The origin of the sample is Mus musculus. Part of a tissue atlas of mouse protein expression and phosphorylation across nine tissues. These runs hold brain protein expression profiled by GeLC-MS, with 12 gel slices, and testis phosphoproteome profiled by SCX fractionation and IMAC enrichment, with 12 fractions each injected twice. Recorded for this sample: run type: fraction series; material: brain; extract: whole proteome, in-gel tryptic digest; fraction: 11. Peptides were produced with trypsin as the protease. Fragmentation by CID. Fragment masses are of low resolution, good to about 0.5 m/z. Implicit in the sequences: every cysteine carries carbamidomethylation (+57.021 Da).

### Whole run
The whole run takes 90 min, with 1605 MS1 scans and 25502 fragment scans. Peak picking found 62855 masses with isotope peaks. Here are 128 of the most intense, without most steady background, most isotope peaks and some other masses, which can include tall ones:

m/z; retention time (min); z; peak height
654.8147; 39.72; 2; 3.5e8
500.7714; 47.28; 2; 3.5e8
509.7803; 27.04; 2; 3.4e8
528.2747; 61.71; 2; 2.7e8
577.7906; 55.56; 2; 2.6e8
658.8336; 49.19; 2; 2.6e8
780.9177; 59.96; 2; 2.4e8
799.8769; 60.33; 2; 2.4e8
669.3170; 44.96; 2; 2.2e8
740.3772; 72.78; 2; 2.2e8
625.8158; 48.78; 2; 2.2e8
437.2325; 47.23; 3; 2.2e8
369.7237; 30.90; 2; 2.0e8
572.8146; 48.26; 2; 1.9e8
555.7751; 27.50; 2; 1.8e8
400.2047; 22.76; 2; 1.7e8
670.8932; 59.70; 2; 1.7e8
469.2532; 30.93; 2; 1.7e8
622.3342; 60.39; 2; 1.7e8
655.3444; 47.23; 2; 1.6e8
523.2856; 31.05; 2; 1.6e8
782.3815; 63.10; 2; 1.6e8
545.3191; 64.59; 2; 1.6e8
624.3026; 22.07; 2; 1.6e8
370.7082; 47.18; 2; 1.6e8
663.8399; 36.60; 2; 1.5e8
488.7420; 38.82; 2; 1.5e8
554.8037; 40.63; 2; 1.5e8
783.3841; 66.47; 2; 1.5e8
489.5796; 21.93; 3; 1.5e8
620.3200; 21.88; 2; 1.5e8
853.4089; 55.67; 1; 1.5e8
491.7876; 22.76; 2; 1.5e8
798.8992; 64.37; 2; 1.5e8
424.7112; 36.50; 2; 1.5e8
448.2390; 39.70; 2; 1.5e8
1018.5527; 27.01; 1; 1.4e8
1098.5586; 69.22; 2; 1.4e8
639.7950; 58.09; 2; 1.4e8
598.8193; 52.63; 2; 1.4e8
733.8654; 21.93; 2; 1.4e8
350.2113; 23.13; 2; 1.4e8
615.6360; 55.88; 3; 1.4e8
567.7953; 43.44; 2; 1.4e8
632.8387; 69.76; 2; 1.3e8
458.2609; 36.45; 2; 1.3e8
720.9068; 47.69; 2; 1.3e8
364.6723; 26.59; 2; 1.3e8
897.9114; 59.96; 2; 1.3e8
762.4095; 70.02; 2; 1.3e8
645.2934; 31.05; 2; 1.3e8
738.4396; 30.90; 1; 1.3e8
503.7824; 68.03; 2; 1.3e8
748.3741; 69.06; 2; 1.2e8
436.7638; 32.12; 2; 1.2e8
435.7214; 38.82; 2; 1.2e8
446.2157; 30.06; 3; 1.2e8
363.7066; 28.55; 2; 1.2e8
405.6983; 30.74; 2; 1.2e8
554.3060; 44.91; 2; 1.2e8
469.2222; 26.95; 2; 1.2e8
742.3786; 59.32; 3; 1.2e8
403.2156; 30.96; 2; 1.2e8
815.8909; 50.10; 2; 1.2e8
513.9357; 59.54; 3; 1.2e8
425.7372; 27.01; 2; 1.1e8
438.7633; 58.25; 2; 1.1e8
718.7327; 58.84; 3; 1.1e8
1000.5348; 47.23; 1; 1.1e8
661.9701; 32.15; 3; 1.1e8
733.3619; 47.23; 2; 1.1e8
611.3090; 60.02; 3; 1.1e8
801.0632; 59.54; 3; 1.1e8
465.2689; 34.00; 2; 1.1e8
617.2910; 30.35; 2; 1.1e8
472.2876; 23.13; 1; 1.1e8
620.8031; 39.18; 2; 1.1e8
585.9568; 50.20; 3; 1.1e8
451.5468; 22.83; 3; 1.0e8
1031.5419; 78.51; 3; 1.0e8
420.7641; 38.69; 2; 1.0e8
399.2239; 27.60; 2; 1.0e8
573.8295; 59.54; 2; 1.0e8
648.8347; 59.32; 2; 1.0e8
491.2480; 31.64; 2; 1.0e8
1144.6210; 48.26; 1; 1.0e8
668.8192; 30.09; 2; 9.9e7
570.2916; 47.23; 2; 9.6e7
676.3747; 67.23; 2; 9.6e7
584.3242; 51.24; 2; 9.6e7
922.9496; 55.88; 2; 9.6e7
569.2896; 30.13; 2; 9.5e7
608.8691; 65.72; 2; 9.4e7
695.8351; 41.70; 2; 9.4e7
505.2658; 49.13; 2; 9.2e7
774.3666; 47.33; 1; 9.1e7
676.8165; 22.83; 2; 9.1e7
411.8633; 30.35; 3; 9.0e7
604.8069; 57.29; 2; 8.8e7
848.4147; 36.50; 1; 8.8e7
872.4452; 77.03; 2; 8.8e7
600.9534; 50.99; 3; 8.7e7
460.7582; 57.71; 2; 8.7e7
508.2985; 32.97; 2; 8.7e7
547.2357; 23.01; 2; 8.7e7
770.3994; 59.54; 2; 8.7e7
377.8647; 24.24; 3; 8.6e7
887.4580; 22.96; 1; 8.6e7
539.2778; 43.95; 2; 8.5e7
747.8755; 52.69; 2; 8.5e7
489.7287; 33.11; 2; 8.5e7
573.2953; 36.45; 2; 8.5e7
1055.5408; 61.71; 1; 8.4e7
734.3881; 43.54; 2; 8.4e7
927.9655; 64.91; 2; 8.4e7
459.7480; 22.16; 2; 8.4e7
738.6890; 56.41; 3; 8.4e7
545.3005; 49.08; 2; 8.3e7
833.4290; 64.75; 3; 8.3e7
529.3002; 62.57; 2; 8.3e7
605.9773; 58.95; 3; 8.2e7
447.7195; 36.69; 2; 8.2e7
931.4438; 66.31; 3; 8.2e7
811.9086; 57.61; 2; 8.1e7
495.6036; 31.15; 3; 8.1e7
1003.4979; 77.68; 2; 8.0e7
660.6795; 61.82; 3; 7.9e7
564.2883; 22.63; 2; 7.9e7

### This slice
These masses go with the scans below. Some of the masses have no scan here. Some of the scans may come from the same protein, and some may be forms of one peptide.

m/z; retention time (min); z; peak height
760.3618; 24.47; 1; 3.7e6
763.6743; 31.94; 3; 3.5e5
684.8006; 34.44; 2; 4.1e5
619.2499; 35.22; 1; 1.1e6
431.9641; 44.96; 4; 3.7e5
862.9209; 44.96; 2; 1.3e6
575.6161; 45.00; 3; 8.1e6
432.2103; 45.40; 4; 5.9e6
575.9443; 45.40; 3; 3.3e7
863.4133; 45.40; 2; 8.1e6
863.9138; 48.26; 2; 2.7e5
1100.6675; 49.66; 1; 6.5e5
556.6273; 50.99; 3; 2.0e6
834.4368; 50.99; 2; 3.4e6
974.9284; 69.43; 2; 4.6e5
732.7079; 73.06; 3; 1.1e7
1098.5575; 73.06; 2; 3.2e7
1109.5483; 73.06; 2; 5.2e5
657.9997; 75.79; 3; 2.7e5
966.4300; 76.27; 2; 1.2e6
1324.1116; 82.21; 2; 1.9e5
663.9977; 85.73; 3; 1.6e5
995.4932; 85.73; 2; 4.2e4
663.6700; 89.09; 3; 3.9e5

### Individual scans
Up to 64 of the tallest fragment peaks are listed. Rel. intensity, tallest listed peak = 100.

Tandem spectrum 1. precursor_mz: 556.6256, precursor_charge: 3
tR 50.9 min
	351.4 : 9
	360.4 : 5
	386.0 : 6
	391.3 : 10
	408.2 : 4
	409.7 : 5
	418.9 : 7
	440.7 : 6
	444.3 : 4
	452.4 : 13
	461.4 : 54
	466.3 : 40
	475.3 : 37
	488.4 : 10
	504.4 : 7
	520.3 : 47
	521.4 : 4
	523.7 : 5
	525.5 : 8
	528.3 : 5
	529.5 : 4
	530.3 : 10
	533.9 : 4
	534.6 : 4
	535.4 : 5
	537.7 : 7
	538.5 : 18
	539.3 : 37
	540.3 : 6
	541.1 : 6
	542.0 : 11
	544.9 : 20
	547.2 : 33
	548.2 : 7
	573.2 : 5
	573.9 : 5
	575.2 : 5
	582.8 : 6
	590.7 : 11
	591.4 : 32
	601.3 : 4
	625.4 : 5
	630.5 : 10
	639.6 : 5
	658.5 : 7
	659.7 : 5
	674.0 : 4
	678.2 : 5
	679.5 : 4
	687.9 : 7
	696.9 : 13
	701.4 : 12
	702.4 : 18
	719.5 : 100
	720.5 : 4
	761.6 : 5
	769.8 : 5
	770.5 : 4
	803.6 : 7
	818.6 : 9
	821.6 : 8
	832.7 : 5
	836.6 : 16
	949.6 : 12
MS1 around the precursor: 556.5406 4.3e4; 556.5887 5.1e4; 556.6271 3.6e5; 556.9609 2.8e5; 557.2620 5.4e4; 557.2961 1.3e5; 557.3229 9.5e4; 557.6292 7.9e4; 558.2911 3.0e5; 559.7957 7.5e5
Fragment assignments:
m/z 391.3: y3 +DEK
m/z 504.4: y4 +I
m/z 591.4: y5 +S
m/z 719.5: y6 +Q
m/z 832.7: y7 +I
m/z 547.2: y9^2 +CT
m/z 488.4: b4
m/z 836.6: b7 +SCT
m/z 418.9: b7^2
m/z 949.6: b8 +I
m/z 475.3: b8^2
m/z 539.3: b9^2 +Q
m/z 696.9: b12^2 +SID
m/z 701.4: y6-H2O
m/z 702.4: y6-NH3
m/z 538.5: y9-H2O^2
m/z 466.3: b8-H2O^2
m/z 530.3: b9-H2O^2
m/z 630.5: b11-H2O^2
m/z 720.5: y6 isotope
Peptide candidates: {"KLFVSCTIQSIDEK": "99%"}
Protein: Acyl-coenzyme A thioesterase THEM4 (Them4, Q3UUI3)

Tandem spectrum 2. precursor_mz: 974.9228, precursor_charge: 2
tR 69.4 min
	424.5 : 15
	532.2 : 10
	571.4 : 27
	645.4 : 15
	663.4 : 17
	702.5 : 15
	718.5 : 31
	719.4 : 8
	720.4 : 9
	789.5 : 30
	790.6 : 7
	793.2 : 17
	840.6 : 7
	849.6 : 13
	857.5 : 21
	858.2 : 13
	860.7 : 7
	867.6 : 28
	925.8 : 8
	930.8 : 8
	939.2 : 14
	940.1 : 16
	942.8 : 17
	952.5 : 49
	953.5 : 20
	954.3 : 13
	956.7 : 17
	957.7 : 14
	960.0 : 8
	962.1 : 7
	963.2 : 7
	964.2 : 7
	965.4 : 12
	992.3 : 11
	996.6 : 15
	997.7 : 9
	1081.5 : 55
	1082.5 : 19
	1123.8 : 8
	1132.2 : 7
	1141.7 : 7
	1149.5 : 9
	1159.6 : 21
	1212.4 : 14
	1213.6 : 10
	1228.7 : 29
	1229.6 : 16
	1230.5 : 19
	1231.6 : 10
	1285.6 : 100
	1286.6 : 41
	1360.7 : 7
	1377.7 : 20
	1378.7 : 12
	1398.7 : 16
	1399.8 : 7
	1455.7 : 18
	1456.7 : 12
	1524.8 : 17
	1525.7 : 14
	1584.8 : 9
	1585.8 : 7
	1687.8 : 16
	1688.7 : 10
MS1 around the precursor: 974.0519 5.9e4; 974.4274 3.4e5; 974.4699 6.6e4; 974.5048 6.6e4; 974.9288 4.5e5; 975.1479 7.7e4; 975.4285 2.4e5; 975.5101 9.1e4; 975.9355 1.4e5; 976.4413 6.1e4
Fragment assignments:
m/z 571.4: y4
m/z 718.5: y5 +M[Oxidation]
m/z 789.5: y6 +A
m/z 952.5: y7 +Y
m/z 1081.5: y8 +E
m/z 1228.7: y9 +F
m/z 1285.6: y10 +G
m/z 1398.7: y11 +L
m/z 1455.7: y12 +G
m/z 1584.8: y13 +E
m/z 793.2: y13^2
m/z 857.5: y14^2 +E
m/z 663.4: b6
m/z 720.4: b7 +G
m/z 867.6: b8 +F
m/z 996.6: b9 +E
m/z 1159.6: b10 +Y
m/z 1230.5: b11 +A
m/z 1377.7: b12 +M[Oxidation]
m/z 1524.8: b13 +F
m/z 1687.8: b14 +Y
m/z 532.2: b5-H2O
m/z 645.4: b6-H2O
m/z 702.5: b7-H2O
m/z 1141.7: b10-H2O
m/z 1360.7: b12-NH3
m/z 965.4: p-H2O^2
m/z 790.6: y6 isotope
m/z 953.5: y7 isotope
m/z 997.7: b9 isotope
m/z 1082.5: y8 isotope
m/z 1229.6: y9 isotope
m/z 1231.6: b11 isotope
m/z 1286.6: y10 isotope
m/z 1378.7: b12 isotope
m/z 1399.8: y11 isotope
m/z 1456.7: y12 isotope
m/z 1525.7: b13 isotope
m/z 1585.8: y13 isotope
m/z 1688.7: b14 isotope
Peptide candidates: {"SFEEGLGFEYAM[Oxidation]FYNK selected as M+1": "99%"}
Protein: Acyl-coenzyme A thioesterase THEM4 (Them4, Q3UUI3)

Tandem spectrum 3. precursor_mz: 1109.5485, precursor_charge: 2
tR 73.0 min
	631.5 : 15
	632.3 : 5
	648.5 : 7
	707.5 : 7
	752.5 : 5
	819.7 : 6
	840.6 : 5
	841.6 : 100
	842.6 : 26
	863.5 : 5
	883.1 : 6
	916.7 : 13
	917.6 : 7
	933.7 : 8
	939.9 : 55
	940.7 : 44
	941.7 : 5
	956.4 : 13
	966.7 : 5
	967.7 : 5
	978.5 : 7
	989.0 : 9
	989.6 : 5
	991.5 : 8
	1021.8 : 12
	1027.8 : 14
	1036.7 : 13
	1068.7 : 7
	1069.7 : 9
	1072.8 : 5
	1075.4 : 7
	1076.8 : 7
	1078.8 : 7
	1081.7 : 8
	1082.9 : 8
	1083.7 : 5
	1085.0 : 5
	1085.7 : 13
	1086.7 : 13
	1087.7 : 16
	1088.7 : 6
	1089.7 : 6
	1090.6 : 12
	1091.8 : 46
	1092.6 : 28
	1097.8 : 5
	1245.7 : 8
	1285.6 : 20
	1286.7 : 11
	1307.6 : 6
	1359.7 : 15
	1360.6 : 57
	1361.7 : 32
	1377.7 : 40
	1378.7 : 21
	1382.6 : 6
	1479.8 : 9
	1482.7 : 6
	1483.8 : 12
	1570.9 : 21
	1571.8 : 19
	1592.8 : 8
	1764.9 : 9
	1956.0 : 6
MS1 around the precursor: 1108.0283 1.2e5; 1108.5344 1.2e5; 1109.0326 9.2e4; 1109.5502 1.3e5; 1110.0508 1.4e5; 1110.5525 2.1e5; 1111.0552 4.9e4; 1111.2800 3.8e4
Fragment assignments:
m/z 841.6: y7
m/z 956.4: y8 +D
m/z 1085.7: y9 +E
m/z 1285.6: y11 +TV
m/z 1570.9: y14 +IGD
m/z 1764.9: y16 +GD[Cation:Na]
m/z 883.1: y16^2
m/z 989.0: y18^2 +LV
m/z 648.5: b6
m/z 933.7: b9 +IGD
m/z 1377.7: b13
m/z 1382.6: y12-H2O
m/z 1036.7: y19-H2O^2
m/z 631.5: b6-NH3
m/z 916.7: b9-NH3
m/z 1245.7: b12-NH3
m/z 1359.7: b13-H2O
m/z 1360.6: b13-NH3
m/z 1956.0: b18-NH3
m/z 632.3: b6-NH3 isotope
m/z 842.6: y7 isotope
m/z 917.6: b9-NH3 isotope
m/z 1286.7: y11 isotope
m/z 1361.7: b13-NH3 isotope
m/z 1378.7: b13 isotope
m/z 1571.8: y14 isotope
Peptide candidates: {"QILVGDIGDTVEDPYTSFVK, carrying a sodium ion in place of a proton (+21.982 Da) at an undetermined site": "40%", "something else": "60%"}
Protein: Cofilin-2 (Cfl2, P45591), if the peptide is right

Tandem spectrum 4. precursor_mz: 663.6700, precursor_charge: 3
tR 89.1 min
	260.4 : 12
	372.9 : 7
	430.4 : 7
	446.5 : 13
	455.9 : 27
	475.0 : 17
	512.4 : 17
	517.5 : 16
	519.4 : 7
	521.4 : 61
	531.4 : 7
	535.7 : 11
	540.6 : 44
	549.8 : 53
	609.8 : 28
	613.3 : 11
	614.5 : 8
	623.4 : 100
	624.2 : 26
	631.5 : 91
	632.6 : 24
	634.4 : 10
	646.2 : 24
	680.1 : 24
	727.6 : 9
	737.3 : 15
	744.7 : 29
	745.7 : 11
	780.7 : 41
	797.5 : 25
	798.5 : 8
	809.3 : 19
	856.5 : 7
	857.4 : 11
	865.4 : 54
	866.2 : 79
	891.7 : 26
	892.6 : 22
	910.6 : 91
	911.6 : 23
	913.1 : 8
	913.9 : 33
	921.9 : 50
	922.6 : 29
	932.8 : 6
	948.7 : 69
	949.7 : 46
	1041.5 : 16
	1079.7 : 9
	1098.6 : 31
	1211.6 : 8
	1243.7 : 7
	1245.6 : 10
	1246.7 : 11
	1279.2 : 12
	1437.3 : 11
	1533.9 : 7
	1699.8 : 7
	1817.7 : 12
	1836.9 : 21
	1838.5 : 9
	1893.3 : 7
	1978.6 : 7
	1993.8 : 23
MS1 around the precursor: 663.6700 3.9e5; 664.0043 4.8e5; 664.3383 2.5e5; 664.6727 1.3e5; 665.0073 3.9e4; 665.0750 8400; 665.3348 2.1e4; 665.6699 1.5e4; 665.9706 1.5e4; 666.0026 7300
Fragment assignments:
m/z 260.4: y2 +LK
m/z 430.4: y4 +GI
m/z 517.5: y5 +S
m/z 631.5: y6 +N
m/z 744.7: y7 +I
m/z 372.9: y7^2
m/z 891.7: y8 +F
m/z 446.5: y8^2
m/z 948.7: y9 +G
m/z 475.0: y9^2
m/z 1079.7: y10 +M
m/z 540.6: y10^2
m/z 519.4: b4
m/z 634.4: b5 +D
m/z 797.5: b6 +Y
m/z 910.6: b7 +L
m/z 455.9: b7^2
m/z 1041.5: b8 +M
m/z 521.4: b8^2
m/z 1098.6: b9 +G
m/z 549.8: b9^2
m/z 1245.6: b10 +F
m/z 623.4: b10^2
m/z 680.1: b11^2 +I
m/z 737.3: b12^2 +N
m/z 780.7: b13^2 +S
m/z 809.3: b14^2 +G
m/z 865.4: b15^2 +I
m/z 921.9: b16^2 +L
m/z 531.4: y10-H2O^2
m/z 512.4: b8-H2O^2
m/z 856.5: b15-H2O^2
m/z 913.1: b16-H2O^2
m/z 632.6: y6 isotope
m/z 745.7: y7 isotope
m/z 798.5: b6 isotope
m/z 911.6: b7 isotope
m/z 949.7: y9 isotope
Peptide candidates: {"HFFSDYLMGFINSGILK": "99%"}
Protein: Lymphocyte antigen 6H (Ly6h, Q9WUC3)

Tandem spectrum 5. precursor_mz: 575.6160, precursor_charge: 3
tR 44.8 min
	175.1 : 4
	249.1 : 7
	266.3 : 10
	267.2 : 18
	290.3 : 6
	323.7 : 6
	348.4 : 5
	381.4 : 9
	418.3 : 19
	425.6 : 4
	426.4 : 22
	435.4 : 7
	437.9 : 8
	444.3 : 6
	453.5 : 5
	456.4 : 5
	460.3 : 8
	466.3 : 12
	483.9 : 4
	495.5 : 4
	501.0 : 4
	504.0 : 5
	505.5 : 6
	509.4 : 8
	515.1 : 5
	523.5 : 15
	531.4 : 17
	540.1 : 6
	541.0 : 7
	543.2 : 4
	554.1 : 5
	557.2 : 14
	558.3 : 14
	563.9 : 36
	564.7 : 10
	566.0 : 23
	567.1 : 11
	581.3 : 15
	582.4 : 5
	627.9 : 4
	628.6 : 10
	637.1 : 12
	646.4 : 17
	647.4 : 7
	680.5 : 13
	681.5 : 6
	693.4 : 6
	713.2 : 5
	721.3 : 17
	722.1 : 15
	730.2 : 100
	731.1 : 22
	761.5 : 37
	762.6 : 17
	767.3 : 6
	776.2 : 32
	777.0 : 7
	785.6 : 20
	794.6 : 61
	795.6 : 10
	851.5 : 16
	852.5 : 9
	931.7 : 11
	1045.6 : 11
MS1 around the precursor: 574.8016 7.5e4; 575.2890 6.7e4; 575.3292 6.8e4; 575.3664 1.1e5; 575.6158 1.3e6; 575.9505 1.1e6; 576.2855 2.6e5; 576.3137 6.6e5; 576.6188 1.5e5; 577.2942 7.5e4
Fragment assignments:
m/z 175.1: y1 +R
m/z 290.3: y2 +D
m/z 418.3: y3 +K
m/z 531.4: y4 +I
m/z 266.3: y4^2
m/z 646.4: y5 +D
m/z 323.7: y5^2
m/z 761.5: y6 +D
m/z 381.4: y6^2
m/z 437.9: y7^2 +L
m/z 931.7: y8 +G
m/z 466.3: y8^2
m/z 1045.6: y9 +N
m/z 523.5: y9^2
m/z 637.1: y11^2 +QV
m/z 730.2: y12^2 +W
m/z 794.6: y13^2 +E
m/z 267.2: b2 +HE
m/z 581.3: b4 +WQ
m/z 680.5: b5 +V
m/z 851.5: b7 +NG
m/z 426.4: b7^2
m/z 776.2: b13^2
m/z 563.9: y10-H2O^2
m/z 785.6: y13-H2O^2
m/z 249.1: b2-H2O
m/z 435.4: b3-H2O
m/z 582.4: b4 isotope
m/z 647.4: y5 isotope
m/z 681.5: b5 isotope
m/z 762.6: y6 isotope
m/z 852.5: b7 isotope
Peptide candidates: {"HEWQVNGLDDIKDR": "99%"}
Protein: Cofilin-2 (Cfl2, P45591)

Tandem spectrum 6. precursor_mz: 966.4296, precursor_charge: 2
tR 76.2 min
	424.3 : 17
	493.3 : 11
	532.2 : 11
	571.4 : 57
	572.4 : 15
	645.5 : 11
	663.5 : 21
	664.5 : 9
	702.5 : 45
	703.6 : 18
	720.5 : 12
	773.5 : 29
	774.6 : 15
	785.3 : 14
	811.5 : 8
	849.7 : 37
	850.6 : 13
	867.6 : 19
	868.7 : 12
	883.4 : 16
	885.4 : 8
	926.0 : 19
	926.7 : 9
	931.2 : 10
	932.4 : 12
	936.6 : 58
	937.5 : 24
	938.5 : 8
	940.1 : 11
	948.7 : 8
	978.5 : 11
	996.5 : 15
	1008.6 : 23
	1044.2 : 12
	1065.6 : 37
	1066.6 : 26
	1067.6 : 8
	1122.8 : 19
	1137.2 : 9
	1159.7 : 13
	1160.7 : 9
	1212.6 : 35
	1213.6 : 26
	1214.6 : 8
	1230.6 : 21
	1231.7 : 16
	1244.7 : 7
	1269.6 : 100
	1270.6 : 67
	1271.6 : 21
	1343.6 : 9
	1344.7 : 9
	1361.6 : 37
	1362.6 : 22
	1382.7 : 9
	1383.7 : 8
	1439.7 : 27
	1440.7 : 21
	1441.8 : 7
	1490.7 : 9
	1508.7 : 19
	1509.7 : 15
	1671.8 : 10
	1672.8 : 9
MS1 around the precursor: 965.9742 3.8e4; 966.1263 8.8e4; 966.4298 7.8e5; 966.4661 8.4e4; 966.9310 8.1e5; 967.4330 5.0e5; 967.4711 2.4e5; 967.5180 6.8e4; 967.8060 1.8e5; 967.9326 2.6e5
Fragment assignments:
m/z 424.3: y3 +YNK
m/z 571.4: y4 +F
m/z 702.5: y5 +M
m/z 773.5: y6 +A
m/z 936.6: y7 +Y
m/z 1065.6: y8 +E
m/z 1212.6: y9 +F
m/z 1269.6: y10 +G
m/z 1382.7: y11 +L
m/z 1439.7: y12 +G
m/z 849.7: y14^2 +EE
m/z 493.3: b4
m/z 663.5: b6 +GL
m/z 867.6: b8 +GF
m/z 996.5: b9 +E
m/z 1159.7: b10 +Y
m/z 1230.6: b11 +A
m/z 1361.6: b12 +M
m/z 1508.7: b13 +F
m/z 1671.8: b14 +Y
m/z 532.2: b5-H2O
m/z 978.5: b9-H2O
m/z 1343.6: b12-H2O
m/z 1490.7: b13-H2O
m/z 720.5: b7 or y12^2
m/z 572.4: y4 isotope
m/z 664.5: b6 isotope
m/z 703.6: y5 isotope
m/z 774.6: y6 isotope
m/z 868.7: b8 isotope
m/z 937.5: y7 isotope
m/z 1066.6: y8 isotope
m/z 1160.7: b10 isotope
m/z 1213.6: y9 isotope
m/z 1231.7: b11 isotope
m/z 1270.6: y10 isotope
m/z 1344.7: b12-H2O isotope
m/z 1362.6: b12 isotope
m/z 1383.7: y11 isotope
m/z 1440.7: y12 isotope
m/z 1509.7: b13 isotope
m/z 1672.8: b14 isotope
Peptide candidates: {"SFEEGLGFEYAMFYNK": "99%"}
Protein: Acyl-coenzyme A thioesterase THEM4 (Them4, Q3UUI3)

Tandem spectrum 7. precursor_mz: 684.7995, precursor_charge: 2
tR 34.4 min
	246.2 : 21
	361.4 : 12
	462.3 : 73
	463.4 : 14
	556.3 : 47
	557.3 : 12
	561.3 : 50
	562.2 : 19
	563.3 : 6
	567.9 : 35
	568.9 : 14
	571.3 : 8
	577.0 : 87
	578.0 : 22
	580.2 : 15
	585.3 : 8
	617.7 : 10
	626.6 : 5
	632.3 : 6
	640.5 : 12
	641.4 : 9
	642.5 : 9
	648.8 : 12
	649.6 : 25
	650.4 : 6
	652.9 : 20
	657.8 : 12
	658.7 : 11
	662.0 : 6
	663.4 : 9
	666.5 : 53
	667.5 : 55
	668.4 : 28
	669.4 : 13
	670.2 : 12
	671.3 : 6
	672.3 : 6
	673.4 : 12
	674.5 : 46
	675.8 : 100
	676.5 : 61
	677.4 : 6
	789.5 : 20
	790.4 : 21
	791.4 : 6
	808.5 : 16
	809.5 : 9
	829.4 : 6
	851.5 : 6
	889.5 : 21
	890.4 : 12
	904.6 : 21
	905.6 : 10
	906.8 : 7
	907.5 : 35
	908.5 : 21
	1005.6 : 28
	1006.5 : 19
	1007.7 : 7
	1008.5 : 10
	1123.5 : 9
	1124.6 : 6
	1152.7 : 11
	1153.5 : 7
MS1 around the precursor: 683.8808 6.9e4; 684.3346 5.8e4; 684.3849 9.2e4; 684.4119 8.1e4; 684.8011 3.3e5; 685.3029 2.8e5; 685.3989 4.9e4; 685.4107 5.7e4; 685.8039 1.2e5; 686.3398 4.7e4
Fragment assignments:
m/z 246.2: y2 +AR
m/z 361.4: y3 +D
m/z 462.3: y4 +T
m/z 561.3: y5 +V
m/z 674.5: y6 +L
m/z 789.5: y7 +D
m/z 904.6: y8 +D
m/z 1005.6: y9 +T
m/z 1152.7: y10 +M[Oxidation]
m/z 577.0: y10^2
m/z 580.2: b5
m/z 808.5: b7 +DL
m/z 907.5: b8 +V
m/z 1008.5: b9 +T
m/z 1123.5: b10 +D
m/z 632.3: y11-H2O^2
m/z 790.4: b7-H2O
m/z 889.5: b8-H2O
m/z 675.8: p-H2O^2
m/z 463.4: y4 isotope
m/z 791.4: b7-H2O isotope
m/z 809.5: b7 isotope
m/z 890.4: b8-H2O isotope
m/z 905.6: y8 isotope
m/z 908.5: b8 isotope
m/z 1006.5: y9 isotope
m/z 1124.6: b10 isotope
Peptide candidates: {"SEM[Oxidation]TDDLVTDAR": "99%"}
Protein: FAD-linked sulfhydryl oxidase ALR (Gfer, P56213)

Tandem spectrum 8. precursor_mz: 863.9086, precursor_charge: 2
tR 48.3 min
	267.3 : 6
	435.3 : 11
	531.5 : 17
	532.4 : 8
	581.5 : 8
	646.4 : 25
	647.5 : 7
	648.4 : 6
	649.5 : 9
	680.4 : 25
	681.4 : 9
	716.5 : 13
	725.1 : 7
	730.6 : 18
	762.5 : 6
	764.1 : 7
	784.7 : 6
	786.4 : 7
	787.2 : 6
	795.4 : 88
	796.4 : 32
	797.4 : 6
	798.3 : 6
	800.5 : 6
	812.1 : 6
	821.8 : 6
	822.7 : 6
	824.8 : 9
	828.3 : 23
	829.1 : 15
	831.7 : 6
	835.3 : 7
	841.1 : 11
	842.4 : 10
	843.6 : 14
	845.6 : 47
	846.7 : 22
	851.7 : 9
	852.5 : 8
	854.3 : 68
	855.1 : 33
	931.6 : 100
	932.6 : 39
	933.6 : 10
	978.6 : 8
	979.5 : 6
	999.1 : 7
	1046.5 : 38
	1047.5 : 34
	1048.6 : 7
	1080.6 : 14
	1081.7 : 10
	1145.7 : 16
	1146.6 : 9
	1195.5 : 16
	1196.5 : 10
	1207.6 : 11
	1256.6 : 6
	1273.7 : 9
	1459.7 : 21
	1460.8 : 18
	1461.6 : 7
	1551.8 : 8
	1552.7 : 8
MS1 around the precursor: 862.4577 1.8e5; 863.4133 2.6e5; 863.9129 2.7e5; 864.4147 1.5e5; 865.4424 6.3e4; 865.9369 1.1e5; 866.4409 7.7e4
Fragment assignments:
m/z 531.5: y4
m/z 646.4: y5 +D
m/z 931.6: y8 +GLD
m/z 1046.5: y9 +N[Deamidated]
m/z 1145.7: y10 +V
m/z 1273.7: y11 +Q
m/z 1459.7: y12 +W
m/z 730.6: y12^2
m/z 267.3: b2 +HE
m/z 581.5: b4 +WQ
m/z 680.4: b5 +V
m/z 795.4: b6 +N[Deamidated]
m/z 852.5: b7 +G
m/z 1080.6: b9 +LD
m/z 1195.5: b10 +D
m/z 1551.8: b13 +IKD
m/z 435.3: b3-H2O
m/z 835.3: b7-NH3
m/z 854.3: p-H2O^2
m/z 647.5: y5 isotope
m/z 681.4: b5 isotope
m/z 796.4: b6 isotope
m/z 932.6: y8 isotope
m/z 1081.7: b9 isotope
m/z 1146.6: y10 isotope
m/z 1196.5: b10 isotope
m/z 1460.8: y12 isotope
m/z 1552.7: b13 isotope
Peptide candidates: {"HEWQVN[Deamidated]GLDDIKDR selected as M+1": "90%"}
Protein: Cofilin-2 (Cfl2, P45591)

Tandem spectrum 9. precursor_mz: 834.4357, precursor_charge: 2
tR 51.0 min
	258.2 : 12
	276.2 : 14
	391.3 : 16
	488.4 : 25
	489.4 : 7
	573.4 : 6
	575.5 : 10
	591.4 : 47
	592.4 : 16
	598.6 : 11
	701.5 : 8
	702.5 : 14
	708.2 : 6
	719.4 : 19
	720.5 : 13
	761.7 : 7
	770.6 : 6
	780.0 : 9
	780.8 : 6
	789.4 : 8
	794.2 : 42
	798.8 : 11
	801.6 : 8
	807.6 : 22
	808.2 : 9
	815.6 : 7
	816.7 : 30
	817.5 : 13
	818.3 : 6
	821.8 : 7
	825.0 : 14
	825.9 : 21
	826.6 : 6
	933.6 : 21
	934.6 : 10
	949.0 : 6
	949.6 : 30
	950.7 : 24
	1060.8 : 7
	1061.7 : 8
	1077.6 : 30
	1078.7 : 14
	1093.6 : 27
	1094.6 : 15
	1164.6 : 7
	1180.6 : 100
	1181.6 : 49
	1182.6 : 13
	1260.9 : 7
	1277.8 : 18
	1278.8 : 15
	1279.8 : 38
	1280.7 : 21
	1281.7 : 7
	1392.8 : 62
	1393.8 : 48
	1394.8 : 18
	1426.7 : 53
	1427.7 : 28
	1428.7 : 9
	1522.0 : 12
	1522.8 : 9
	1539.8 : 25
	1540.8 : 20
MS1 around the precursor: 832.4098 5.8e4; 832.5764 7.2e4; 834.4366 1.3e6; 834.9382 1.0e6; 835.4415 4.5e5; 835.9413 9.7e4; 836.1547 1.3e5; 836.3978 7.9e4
Same neutral mass as scan 1, at another charge and at about the same time. Recurring here: scan 1's b4, b8, y3, y5 and y6.
Fragment assignments:
m/z 276.2: y2 +EK
m/z 391.3: y3 +D
m/z 591.4: y5 +SI
m/z 719.4: y6 +Q
m/z 933.6: y8 +TI
m/z 1093.6: y9 +C
m/z 1180.6: y10 +S
m/z 1279.8: y11 +V
m/z 1426.7: y12 +F
m/z 1539.8: y13 +L
m/z 770.6: y13^2
m/z 488.4: b4
m/z 575.5: b5 +S
m/z 949.6: b8 +CTI
m/z 1077.6: b9 +Q
m/z 1164.6: b10 +S
m/z 1277.8: b11 +I
m/z 1392.8: b12 +D
m/z 1522.0: b13 +E
m/z 258.2: y2-H2O
m/z 573.4: y5-H2O
m/z 701.5: y6-H2O
m/z 815.6: y7-NH3
m/z 1060.8: b9-NH3
m/z 1260.9: b11-NH3
m/z 489.4: b4 isotope
m/z 592.4: y5 isotope
m/z 934.6: y8 isotope
m/z 1078.7: b9 isotope
m/z 1094.6: y9 isotope
m/z 1181.6: y10 isotope
m/z 1278.8: b11 isotope
m/z 1280.7: y11 isotope
m/z 1393.8: b12 isotope
m/z 1427.7: y12 isotope
m/z 1540.8: y13 isotope
Peptide candidates: {"KLFVSCTIQSIDEK": "99%"}
Protein: Acyl-coenzyme A thioesterase THEM4 (Them4, Q3UUI3)

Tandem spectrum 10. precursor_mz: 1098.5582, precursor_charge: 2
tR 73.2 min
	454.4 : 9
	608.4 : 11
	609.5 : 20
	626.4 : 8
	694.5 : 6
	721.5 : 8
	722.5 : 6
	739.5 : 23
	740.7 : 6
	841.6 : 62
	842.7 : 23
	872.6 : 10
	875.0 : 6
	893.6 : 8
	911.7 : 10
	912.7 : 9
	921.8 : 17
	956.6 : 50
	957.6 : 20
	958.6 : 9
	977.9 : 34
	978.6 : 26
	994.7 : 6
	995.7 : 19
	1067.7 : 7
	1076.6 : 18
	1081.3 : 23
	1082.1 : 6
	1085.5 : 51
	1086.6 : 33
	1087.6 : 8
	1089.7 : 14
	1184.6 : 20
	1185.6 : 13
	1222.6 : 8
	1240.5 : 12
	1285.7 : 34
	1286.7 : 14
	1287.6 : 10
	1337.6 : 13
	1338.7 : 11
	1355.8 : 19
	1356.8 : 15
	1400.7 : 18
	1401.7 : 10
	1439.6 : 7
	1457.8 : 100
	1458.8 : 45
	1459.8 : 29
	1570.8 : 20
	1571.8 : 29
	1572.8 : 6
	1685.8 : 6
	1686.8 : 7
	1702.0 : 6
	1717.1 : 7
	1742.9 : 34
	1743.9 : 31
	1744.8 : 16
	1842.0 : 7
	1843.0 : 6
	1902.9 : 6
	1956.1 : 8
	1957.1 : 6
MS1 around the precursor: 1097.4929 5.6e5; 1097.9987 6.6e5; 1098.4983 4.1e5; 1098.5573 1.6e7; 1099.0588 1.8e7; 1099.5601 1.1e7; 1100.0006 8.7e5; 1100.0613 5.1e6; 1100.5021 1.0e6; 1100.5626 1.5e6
Fragment assignments:
m/z 841.6: y7
m/z 956.6: y8 +D
m/z 1085.5: y9 +E
m/z 1184.6: y10 +V
m/z 1285.7: y11 +T
m/z 1400.7: y12 +D
m/z 1457.8: y13 +G
m/z 1570.8: y14 +I
m/z 1685.8: y15 +D
m/z 1742.9: y16 +G
m/z 1842.0: y17 +V
m/z 921.8: y17^2
m/z 977.9: y18^2 +L
m/z 454.4: b4
m/z 626.4: b6 +GD
m/z 739.5: b7 +I
m/z 911.7: b9 +GD
m/z 1355.8: b13
m/z 1067.7: y9-H2O
m/z 1439.6: y13-H2O
m/z 608.4: b6-H2O
m/z 609.5: b6-NH3
m/z 721.5: b7-H2O
m/z 893.6: b9-H2O
m/z 994.7: b10-H2O
m/z 995.7: b10-NH3
m/z 1222.6: b12-H2O
m/z 1089.7: p-H2O^2
m/z 740.7: b7 isotope
m/z 842.7: y7 isotope
m/z 957.6: y8 isotope
m/z 1086.6: y9 isotope
m/z 1185.6: y10 isotope
m/z 1286.7: y11 isotope
m/z 1356.8: b13 isotope
m/z 1401.7: y12 isotope
m/z 1458.8: y13 isotope
m/z 1686.8: y15 isotope
m/z 1743.9: y16 isotope
m/z 1843.0: y17 isotope
Peptide candidates: {"QILVGDIGDTVEDPYTSFVK": "99%"}
Protein: Cofilin-2 (Cfl2, P45591)

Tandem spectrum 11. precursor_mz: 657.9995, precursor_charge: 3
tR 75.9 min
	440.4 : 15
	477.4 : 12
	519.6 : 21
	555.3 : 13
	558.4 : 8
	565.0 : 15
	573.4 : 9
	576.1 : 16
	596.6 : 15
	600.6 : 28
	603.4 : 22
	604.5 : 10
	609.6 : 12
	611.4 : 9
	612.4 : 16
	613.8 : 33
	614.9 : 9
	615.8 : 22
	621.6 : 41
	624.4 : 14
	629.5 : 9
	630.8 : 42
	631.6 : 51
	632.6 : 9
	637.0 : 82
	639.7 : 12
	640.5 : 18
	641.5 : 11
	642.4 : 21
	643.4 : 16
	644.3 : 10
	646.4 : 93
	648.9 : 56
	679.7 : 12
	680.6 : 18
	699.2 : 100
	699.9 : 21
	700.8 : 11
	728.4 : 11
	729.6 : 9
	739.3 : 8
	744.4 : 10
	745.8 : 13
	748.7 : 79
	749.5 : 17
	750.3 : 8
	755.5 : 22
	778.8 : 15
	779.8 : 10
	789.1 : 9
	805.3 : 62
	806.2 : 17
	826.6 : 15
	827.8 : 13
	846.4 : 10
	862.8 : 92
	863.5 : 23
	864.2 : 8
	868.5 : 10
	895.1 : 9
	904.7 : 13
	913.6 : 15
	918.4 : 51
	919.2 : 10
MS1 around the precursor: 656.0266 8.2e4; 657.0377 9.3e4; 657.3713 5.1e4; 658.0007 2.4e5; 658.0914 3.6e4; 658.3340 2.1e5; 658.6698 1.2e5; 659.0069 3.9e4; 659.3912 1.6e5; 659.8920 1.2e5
Fragment assignments:
m/z 440.4: y4
m/z 555.3: y5 +D
m/z 642.4: y6 +S
m/z 755.5: y7 +L
m/z 826.6: y8 +A
m/z 613.8: y11^2 +WDV
m/z 699.2: y13^2 +AV
m/z 748.7: y14^2 +V
m/z 805.3: y15^2 +L
m/z 862.8: y16^2 +D
m/z 576.1: b5
Peptide candidates: {"M[Oxidation]TDLVAVWDVALSDGVHK": "99%"}
Protein: Fas apoptotic inhibitory molecule 1 (Faim, Q9WUD8)

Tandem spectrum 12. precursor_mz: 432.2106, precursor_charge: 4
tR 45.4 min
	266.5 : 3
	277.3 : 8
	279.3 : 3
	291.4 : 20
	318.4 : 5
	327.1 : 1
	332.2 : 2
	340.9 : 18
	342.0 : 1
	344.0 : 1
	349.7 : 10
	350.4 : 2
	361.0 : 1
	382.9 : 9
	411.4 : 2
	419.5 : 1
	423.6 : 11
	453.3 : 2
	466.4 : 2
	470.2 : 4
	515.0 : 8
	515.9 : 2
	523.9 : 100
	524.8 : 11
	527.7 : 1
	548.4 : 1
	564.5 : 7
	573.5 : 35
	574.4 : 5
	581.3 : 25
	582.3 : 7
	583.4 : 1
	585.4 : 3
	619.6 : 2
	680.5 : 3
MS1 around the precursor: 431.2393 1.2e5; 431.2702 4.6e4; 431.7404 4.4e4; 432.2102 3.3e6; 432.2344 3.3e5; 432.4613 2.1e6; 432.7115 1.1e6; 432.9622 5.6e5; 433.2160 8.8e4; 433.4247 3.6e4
Against scan 5, this peptide measures about 0.99 Da heavier. Recurring here: that scan's b4, b5, y4^2, y8^2 and y9^2.
Fragment assignments:
m/z 266.5: y4^2
m/z 466.4: y8^2
m/z 523.9: y9^2 +N[Deamidated]
m/z 349.7: y9^3
m/z 573.5: y10^2 +V
m/z 382.9: y10^3
m/z 453.3: b3 +HEW
m/z 581.3: b4 +Q
m/z 291.4: b4^2
m/z 680.5: b5 +V
m/z 340.9: b5^2
m/z 515.0: y9-H2O^2
m/z 582.3: b4 isotope
Peptide candidates: {"HEWQVN[Deamidated]GLDDIKDR": "90%"}
Protein: Cofilin-2 (Cfl2, P45591)

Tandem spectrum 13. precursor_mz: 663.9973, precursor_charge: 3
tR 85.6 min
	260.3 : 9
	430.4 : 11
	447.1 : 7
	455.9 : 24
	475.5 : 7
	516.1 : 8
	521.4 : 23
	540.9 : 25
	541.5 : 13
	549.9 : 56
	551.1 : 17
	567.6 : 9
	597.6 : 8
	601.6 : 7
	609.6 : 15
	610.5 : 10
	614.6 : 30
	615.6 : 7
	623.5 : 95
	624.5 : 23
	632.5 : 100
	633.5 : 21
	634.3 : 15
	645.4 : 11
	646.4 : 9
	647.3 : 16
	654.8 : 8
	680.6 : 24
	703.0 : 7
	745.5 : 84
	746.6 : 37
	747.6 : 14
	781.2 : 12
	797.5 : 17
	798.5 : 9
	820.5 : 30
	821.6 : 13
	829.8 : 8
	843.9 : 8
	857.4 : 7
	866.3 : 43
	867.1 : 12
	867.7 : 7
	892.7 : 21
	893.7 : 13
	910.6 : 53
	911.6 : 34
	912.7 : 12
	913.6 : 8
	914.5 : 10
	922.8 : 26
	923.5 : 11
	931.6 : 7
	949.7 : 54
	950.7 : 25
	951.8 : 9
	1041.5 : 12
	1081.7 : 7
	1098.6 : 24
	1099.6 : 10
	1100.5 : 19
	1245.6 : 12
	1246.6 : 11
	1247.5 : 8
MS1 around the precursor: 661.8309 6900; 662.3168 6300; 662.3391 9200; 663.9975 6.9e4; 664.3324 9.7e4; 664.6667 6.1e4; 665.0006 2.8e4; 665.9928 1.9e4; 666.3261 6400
Compared with scan 4, this peptide measures about 0.98 Da heavier. Recurring here: scan 4's b8, b8^2, b9, b9^2, b10, b10^2, y2 and y4.
Fragment assignments:
m/z 260.3: y2 +LK
m/z 430.4: y4 +GI
m/z 632.5: y6 +N[Deamidated]S
m/z 745.5: y7 +I
m/z 892.7: y8 +F
m/z 447.1: y8^2
m/z 949.7: y9 +G
m/z 475.5: y9^2
m/z 597.6: y11^2 +LM
m/z 797.5: b6
m/z 910.6: b7 +L
m/z 455.9: b7^2
m/z 1041.5: b8 +M
m/z 521.4: b8^2
m/z 1098.6: b9 +G
m/z 549.9: b9^2
m/z 1245.6: b10 +F
m/z 623.5: b10^2
m/z 781.2: b13^2 +IN[Deamidated]S
m/z 866.3: b15^2 +GI
m/z 922.8: b16^2 +L
m/z 931.6: y9-H2O
m/z 614.6: b10-H2O^2
m/z 540.9: y10^2 or b9-H2O^2
m/z 633.5: y6 isotope
m/z 746.6: y7 isotope
m/z 798.5: b6 isotope
m/z 893.7: y8 isotope
m/z 911.6: b7 isotope
m/z 950.7: y9 isotope
m/z 1099.6: b9 isotope
m/z 1246.6: b10 isotope
Peptide candidates: {"HFFSDYLMGFIN[Deamidated]SGILK": "95%"}
Protein: Lymphocyte antigen 6H (Ly6h, Q9WUC3)

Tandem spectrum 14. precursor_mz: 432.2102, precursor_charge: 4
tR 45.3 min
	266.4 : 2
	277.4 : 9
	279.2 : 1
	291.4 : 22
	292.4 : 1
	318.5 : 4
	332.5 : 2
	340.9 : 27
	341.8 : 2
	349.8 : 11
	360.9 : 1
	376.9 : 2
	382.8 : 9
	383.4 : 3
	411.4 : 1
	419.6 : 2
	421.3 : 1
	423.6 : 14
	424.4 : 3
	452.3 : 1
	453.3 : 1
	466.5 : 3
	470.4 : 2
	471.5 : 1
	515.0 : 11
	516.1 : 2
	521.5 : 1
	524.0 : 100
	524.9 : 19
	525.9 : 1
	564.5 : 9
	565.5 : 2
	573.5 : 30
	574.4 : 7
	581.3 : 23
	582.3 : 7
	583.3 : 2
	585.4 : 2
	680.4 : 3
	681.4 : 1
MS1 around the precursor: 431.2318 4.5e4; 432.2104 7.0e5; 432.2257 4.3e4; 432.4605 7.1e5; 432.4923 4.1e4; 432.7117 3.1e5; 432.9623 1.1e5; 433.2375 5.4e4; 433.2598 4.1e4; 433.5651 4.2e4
The same precursor as scan 12 and at about the same time. The peaks in common include that scan's b5, b5^2, y4^2, y8^2, y9^2, y9^3, y10^2 and y10^3.
Fragment assignments:
m/z 266.4: y4^2
m/z 466.5: y8^2
m/z 524.0: y9^2 +N[Deamidated]
m/z 349.8: y9^3
m/z 573.5: y10^2 +V
m/z 382.8: y10^3
m/z 581.3: b4
m/z 291.4: b4^2
m/z 680.4: b5 +V
m/z 340.9: b5^2
m/z 515.0: y9-H2O^2
m/z 564.5: y10-H2O^2
m/z 582.3: b4 isotope
m/z 681.4: b5 isotope
Peptide candidates: {"HEWQVN[Deamidated]GLDDIKDR": "85%", "something else": "15%"}
Protein: Cofilin-2 (Cfl2, P45591)

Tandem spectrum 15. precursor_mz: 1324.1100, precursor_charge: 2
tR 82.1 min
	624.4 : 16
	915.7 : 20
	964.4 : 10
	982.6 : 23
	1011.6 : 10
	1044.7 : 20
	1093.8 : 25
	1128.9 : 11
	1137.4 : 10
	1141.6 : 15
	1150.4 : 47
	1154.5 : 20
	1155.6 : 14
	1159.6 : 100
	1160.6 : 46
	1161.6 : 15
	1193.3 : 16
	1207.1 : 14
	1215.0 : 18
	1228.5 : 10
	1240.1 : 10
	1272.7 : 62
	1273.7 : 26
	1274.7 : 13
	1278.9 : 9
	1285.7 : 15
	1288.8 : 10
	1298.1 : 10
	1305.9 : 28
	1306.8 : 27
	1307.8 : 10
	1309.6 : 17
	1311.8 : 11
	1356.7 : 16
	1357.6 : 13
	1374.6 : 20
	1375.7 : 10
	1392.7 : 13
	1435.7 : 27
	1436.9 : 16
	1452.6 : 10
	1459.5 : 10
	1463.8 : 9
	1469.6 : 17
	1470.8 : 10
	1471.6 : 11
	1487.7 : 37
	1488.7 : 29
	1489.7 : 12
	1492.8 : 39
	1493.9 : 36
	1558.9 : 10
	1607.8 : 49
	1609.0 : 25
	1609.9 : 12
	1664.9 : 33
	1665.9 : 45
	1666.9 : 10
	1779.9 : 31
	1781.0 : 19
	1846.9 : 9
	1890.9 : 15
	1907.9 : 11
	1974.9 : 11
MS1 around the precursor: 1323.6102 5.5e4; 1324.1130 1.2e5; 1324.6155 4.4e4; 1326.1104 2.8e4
Fragment assignments:
m/z 915.7: y8
m/z 1044.7: y9 +E
m/z 1159.6: y10 +D
m/z 1272.7: y11 +I
m/z 1435.7: y12 +Y
m/z 1492.8: y13 +G
m/z 1607.8: y14 +N[Deamidated]
m/z 1664.9: y15 +G
m/z 1779.9: y16 +D
m/z 1907.9: y17 +Q
m/z 1093.8: y19^2 +YD
m/z 1150.4: y20^2 +L
m/z 624.4: b5
m/z 982.6: b8 +DQD
m/z 1154.5: b10 +GN[Deamidated]
m/z 1374.6: b12 +GY
m/z 1487.7: b13 +I
m/z 1974.9: b17
m/z 1890.9: y17-NH3
m/z 964.4: b8-H2O
m/z 1137.4: b10-NH3
m/z 1356.7: b12-H2O
m/z 1469.6: b13-H2O
m/z 1011.6: a9
m/z 1155.6: b10 isotope
m/z 1160.6: y10 isotope
m/z 1273.7: y11 isotope
m/z 1375.7: b12 isotope
m/z 1436.9: y12 isotope
m/z 1470.8: b13-H2O isotope
m/z 1488.7: b13 isotope
m/z 1493.9: y13 isotope
m/z 1609.0: y14 isotope
m/z 1781.0: y16 isotope
Peptide candidates: {"AFELYDQDGN[Deamidated]GYIDENELDALLK selected as M+1": "90%"}
Protein: Calbindin (Calb1, P12658)

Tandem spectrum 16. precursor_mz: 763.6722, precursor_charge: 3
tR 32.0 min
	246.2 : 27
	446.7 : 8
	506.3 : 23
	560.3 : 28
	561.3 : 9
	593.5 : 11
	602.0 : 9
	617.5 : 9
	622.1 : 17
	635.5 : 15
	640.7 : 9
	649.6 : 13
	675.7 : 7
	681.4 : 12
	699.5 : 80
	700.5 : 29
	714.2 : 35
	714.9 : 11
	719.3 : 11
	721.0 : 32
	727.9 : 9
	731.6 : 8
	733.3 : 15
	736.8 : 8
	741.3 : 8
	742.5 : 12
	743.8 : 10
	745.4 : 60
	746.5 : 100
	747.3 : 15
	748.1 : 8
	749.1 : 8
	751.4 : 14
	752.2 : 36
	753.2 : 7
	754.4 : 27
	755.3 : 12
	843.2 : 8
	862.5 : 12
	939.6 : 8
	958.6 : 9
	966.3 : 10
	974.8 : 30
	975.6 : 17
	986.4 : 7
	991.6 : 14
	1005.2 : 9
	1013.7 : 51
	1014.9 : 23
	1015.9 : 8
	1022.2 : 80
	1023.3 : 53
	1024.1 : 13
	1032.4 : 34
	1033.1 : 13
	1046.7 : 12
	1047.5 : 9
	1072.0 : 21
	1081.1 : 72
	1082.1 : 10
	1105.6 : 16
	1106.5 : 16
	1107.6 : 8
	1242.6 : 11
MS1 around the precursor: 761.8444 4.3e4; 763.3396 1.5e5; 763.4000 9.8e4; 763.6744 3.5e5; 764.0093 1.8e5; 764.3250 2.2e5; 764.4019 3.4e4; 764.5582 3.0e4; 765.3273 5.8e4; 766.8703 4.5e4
Fragment assignments:
m/z 246.2: y2 +AR
m/z 733.3: y6
m/z 862.5: y7 +E
m/z 991.6: y8 +E
m/z 1106.5: y9 +N[Deamidated]
m/z 939.6: y15^2
m/z 974.8: y16^2 +A
m/z 1032.4: y17^2 +D
m/z 1081.1: y18^2 +P
m/z 721.0: y18^3
m/z 1046.7: b9
m/z 714.2: b12^2 +HN[Deamidated]E
m/z 1022.2: b17^2
m/z 1013.7: b17-H2O^2
m/z 1047.5: b9 isotope
m/z 1107.6: y9 isotope
Peptide candidates: {"KPDAYTEQLHN[Deamidated]EEENEDAR": "55%", "KPDAYTEQ[Deamidated]LHNEEENEDAR": "40%"}
Protein: Proton-transporting V-type ATPase complex assembly regulator TMEM9 (Tmem9, Q9CR23)

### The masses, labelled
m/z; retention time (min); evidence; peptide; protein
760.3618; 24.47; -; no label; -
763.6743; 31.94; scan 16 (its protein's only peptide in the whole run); KPDAYTEQLHN[Deamidated]EEENEDAR (site uncertain); Tmem9 (rests on one peptide)
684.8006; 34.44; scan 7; SEM[Oxidation]TDDLVTDAR; Gfer
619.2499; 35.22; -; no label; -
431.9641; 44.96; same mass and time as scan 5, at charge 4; HEWQVNGLDDIKDR; Cfl2
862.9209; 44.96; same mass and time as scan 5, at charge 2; HEWQVNGLDDIKDR; Cfl2
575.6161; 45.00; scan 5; HEWQVNGLDDIKDR; Cfl2
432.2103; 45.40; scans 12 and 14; HEWQVN[Deamidated]GLDDIKDR; Cfl2
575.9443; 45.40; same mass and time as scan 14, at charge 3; HEWQVN[Deamidated]GLDDIKDR; Cfl2
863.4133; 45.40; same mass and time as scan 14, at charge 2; HEWQVN[Deamidated]GLDDIKDR; Cfl2
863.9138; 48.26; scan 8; HEWQVN[Deamidated]GLDDIKDR selected as M+1; Cfl2
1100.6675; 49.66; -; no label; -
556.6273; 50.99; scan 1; KLFVSCTIQSIDEK; Them4
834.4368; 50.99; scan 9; KLFVSCTIQSIDEK; Them4
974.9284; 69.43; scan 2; SFEEGLGFEYAM[Oxidation]FYNK selected as M+1; Them4
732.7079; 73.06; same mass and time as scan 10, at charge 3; QILVGDIGDTVEDPYTSFVK; Cfl2
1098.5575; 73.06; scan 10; QILVGDIGDTVEDPYTSFVK; Cfl2
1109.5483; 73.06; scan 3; QILVGDIGDTVEDPYTSFVK, carrying a sodium ion in place of a proton (+21.982 Da) at an undetermined site (only a guess); Cfl2, if the peptide is right
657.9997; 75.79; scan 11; M[Oxidation]TDLVAVWDVALSDGVHK; Faim
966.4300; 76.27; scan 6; SFEEGLGFEYAMFYNK; Them4
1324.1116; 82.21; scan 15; AFELYDQDGN[Deamidated]GYIDENELDALLK selected as M+1; Calb1
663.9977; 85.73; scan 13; HFFSDYLMGFIN[Deamidated]SGILK; Ly6h
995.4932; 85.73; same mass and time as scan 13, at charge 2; HFFSDYLMGFIN[Deamidated]SGILK; Ly6h
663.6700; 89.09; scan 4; HFFSDYLMGFINSGILK; Ly6h

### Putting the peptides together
- Scans 1, 2, 6 and 9: 2 peptides of Acyl-coenzyme A thioesterase THEM4 (Them4, Q3UUI3). These scans cover residues 105-120 and 197-210 of its 230 residues.
- Scans 5, 8, 10, 12 and 14: 2 peptides of Cofilin-2 (Cfl2, P45591). These scans cover residues 54-73 and 133-146 of its 166 residues. Scan 3 may belong here too.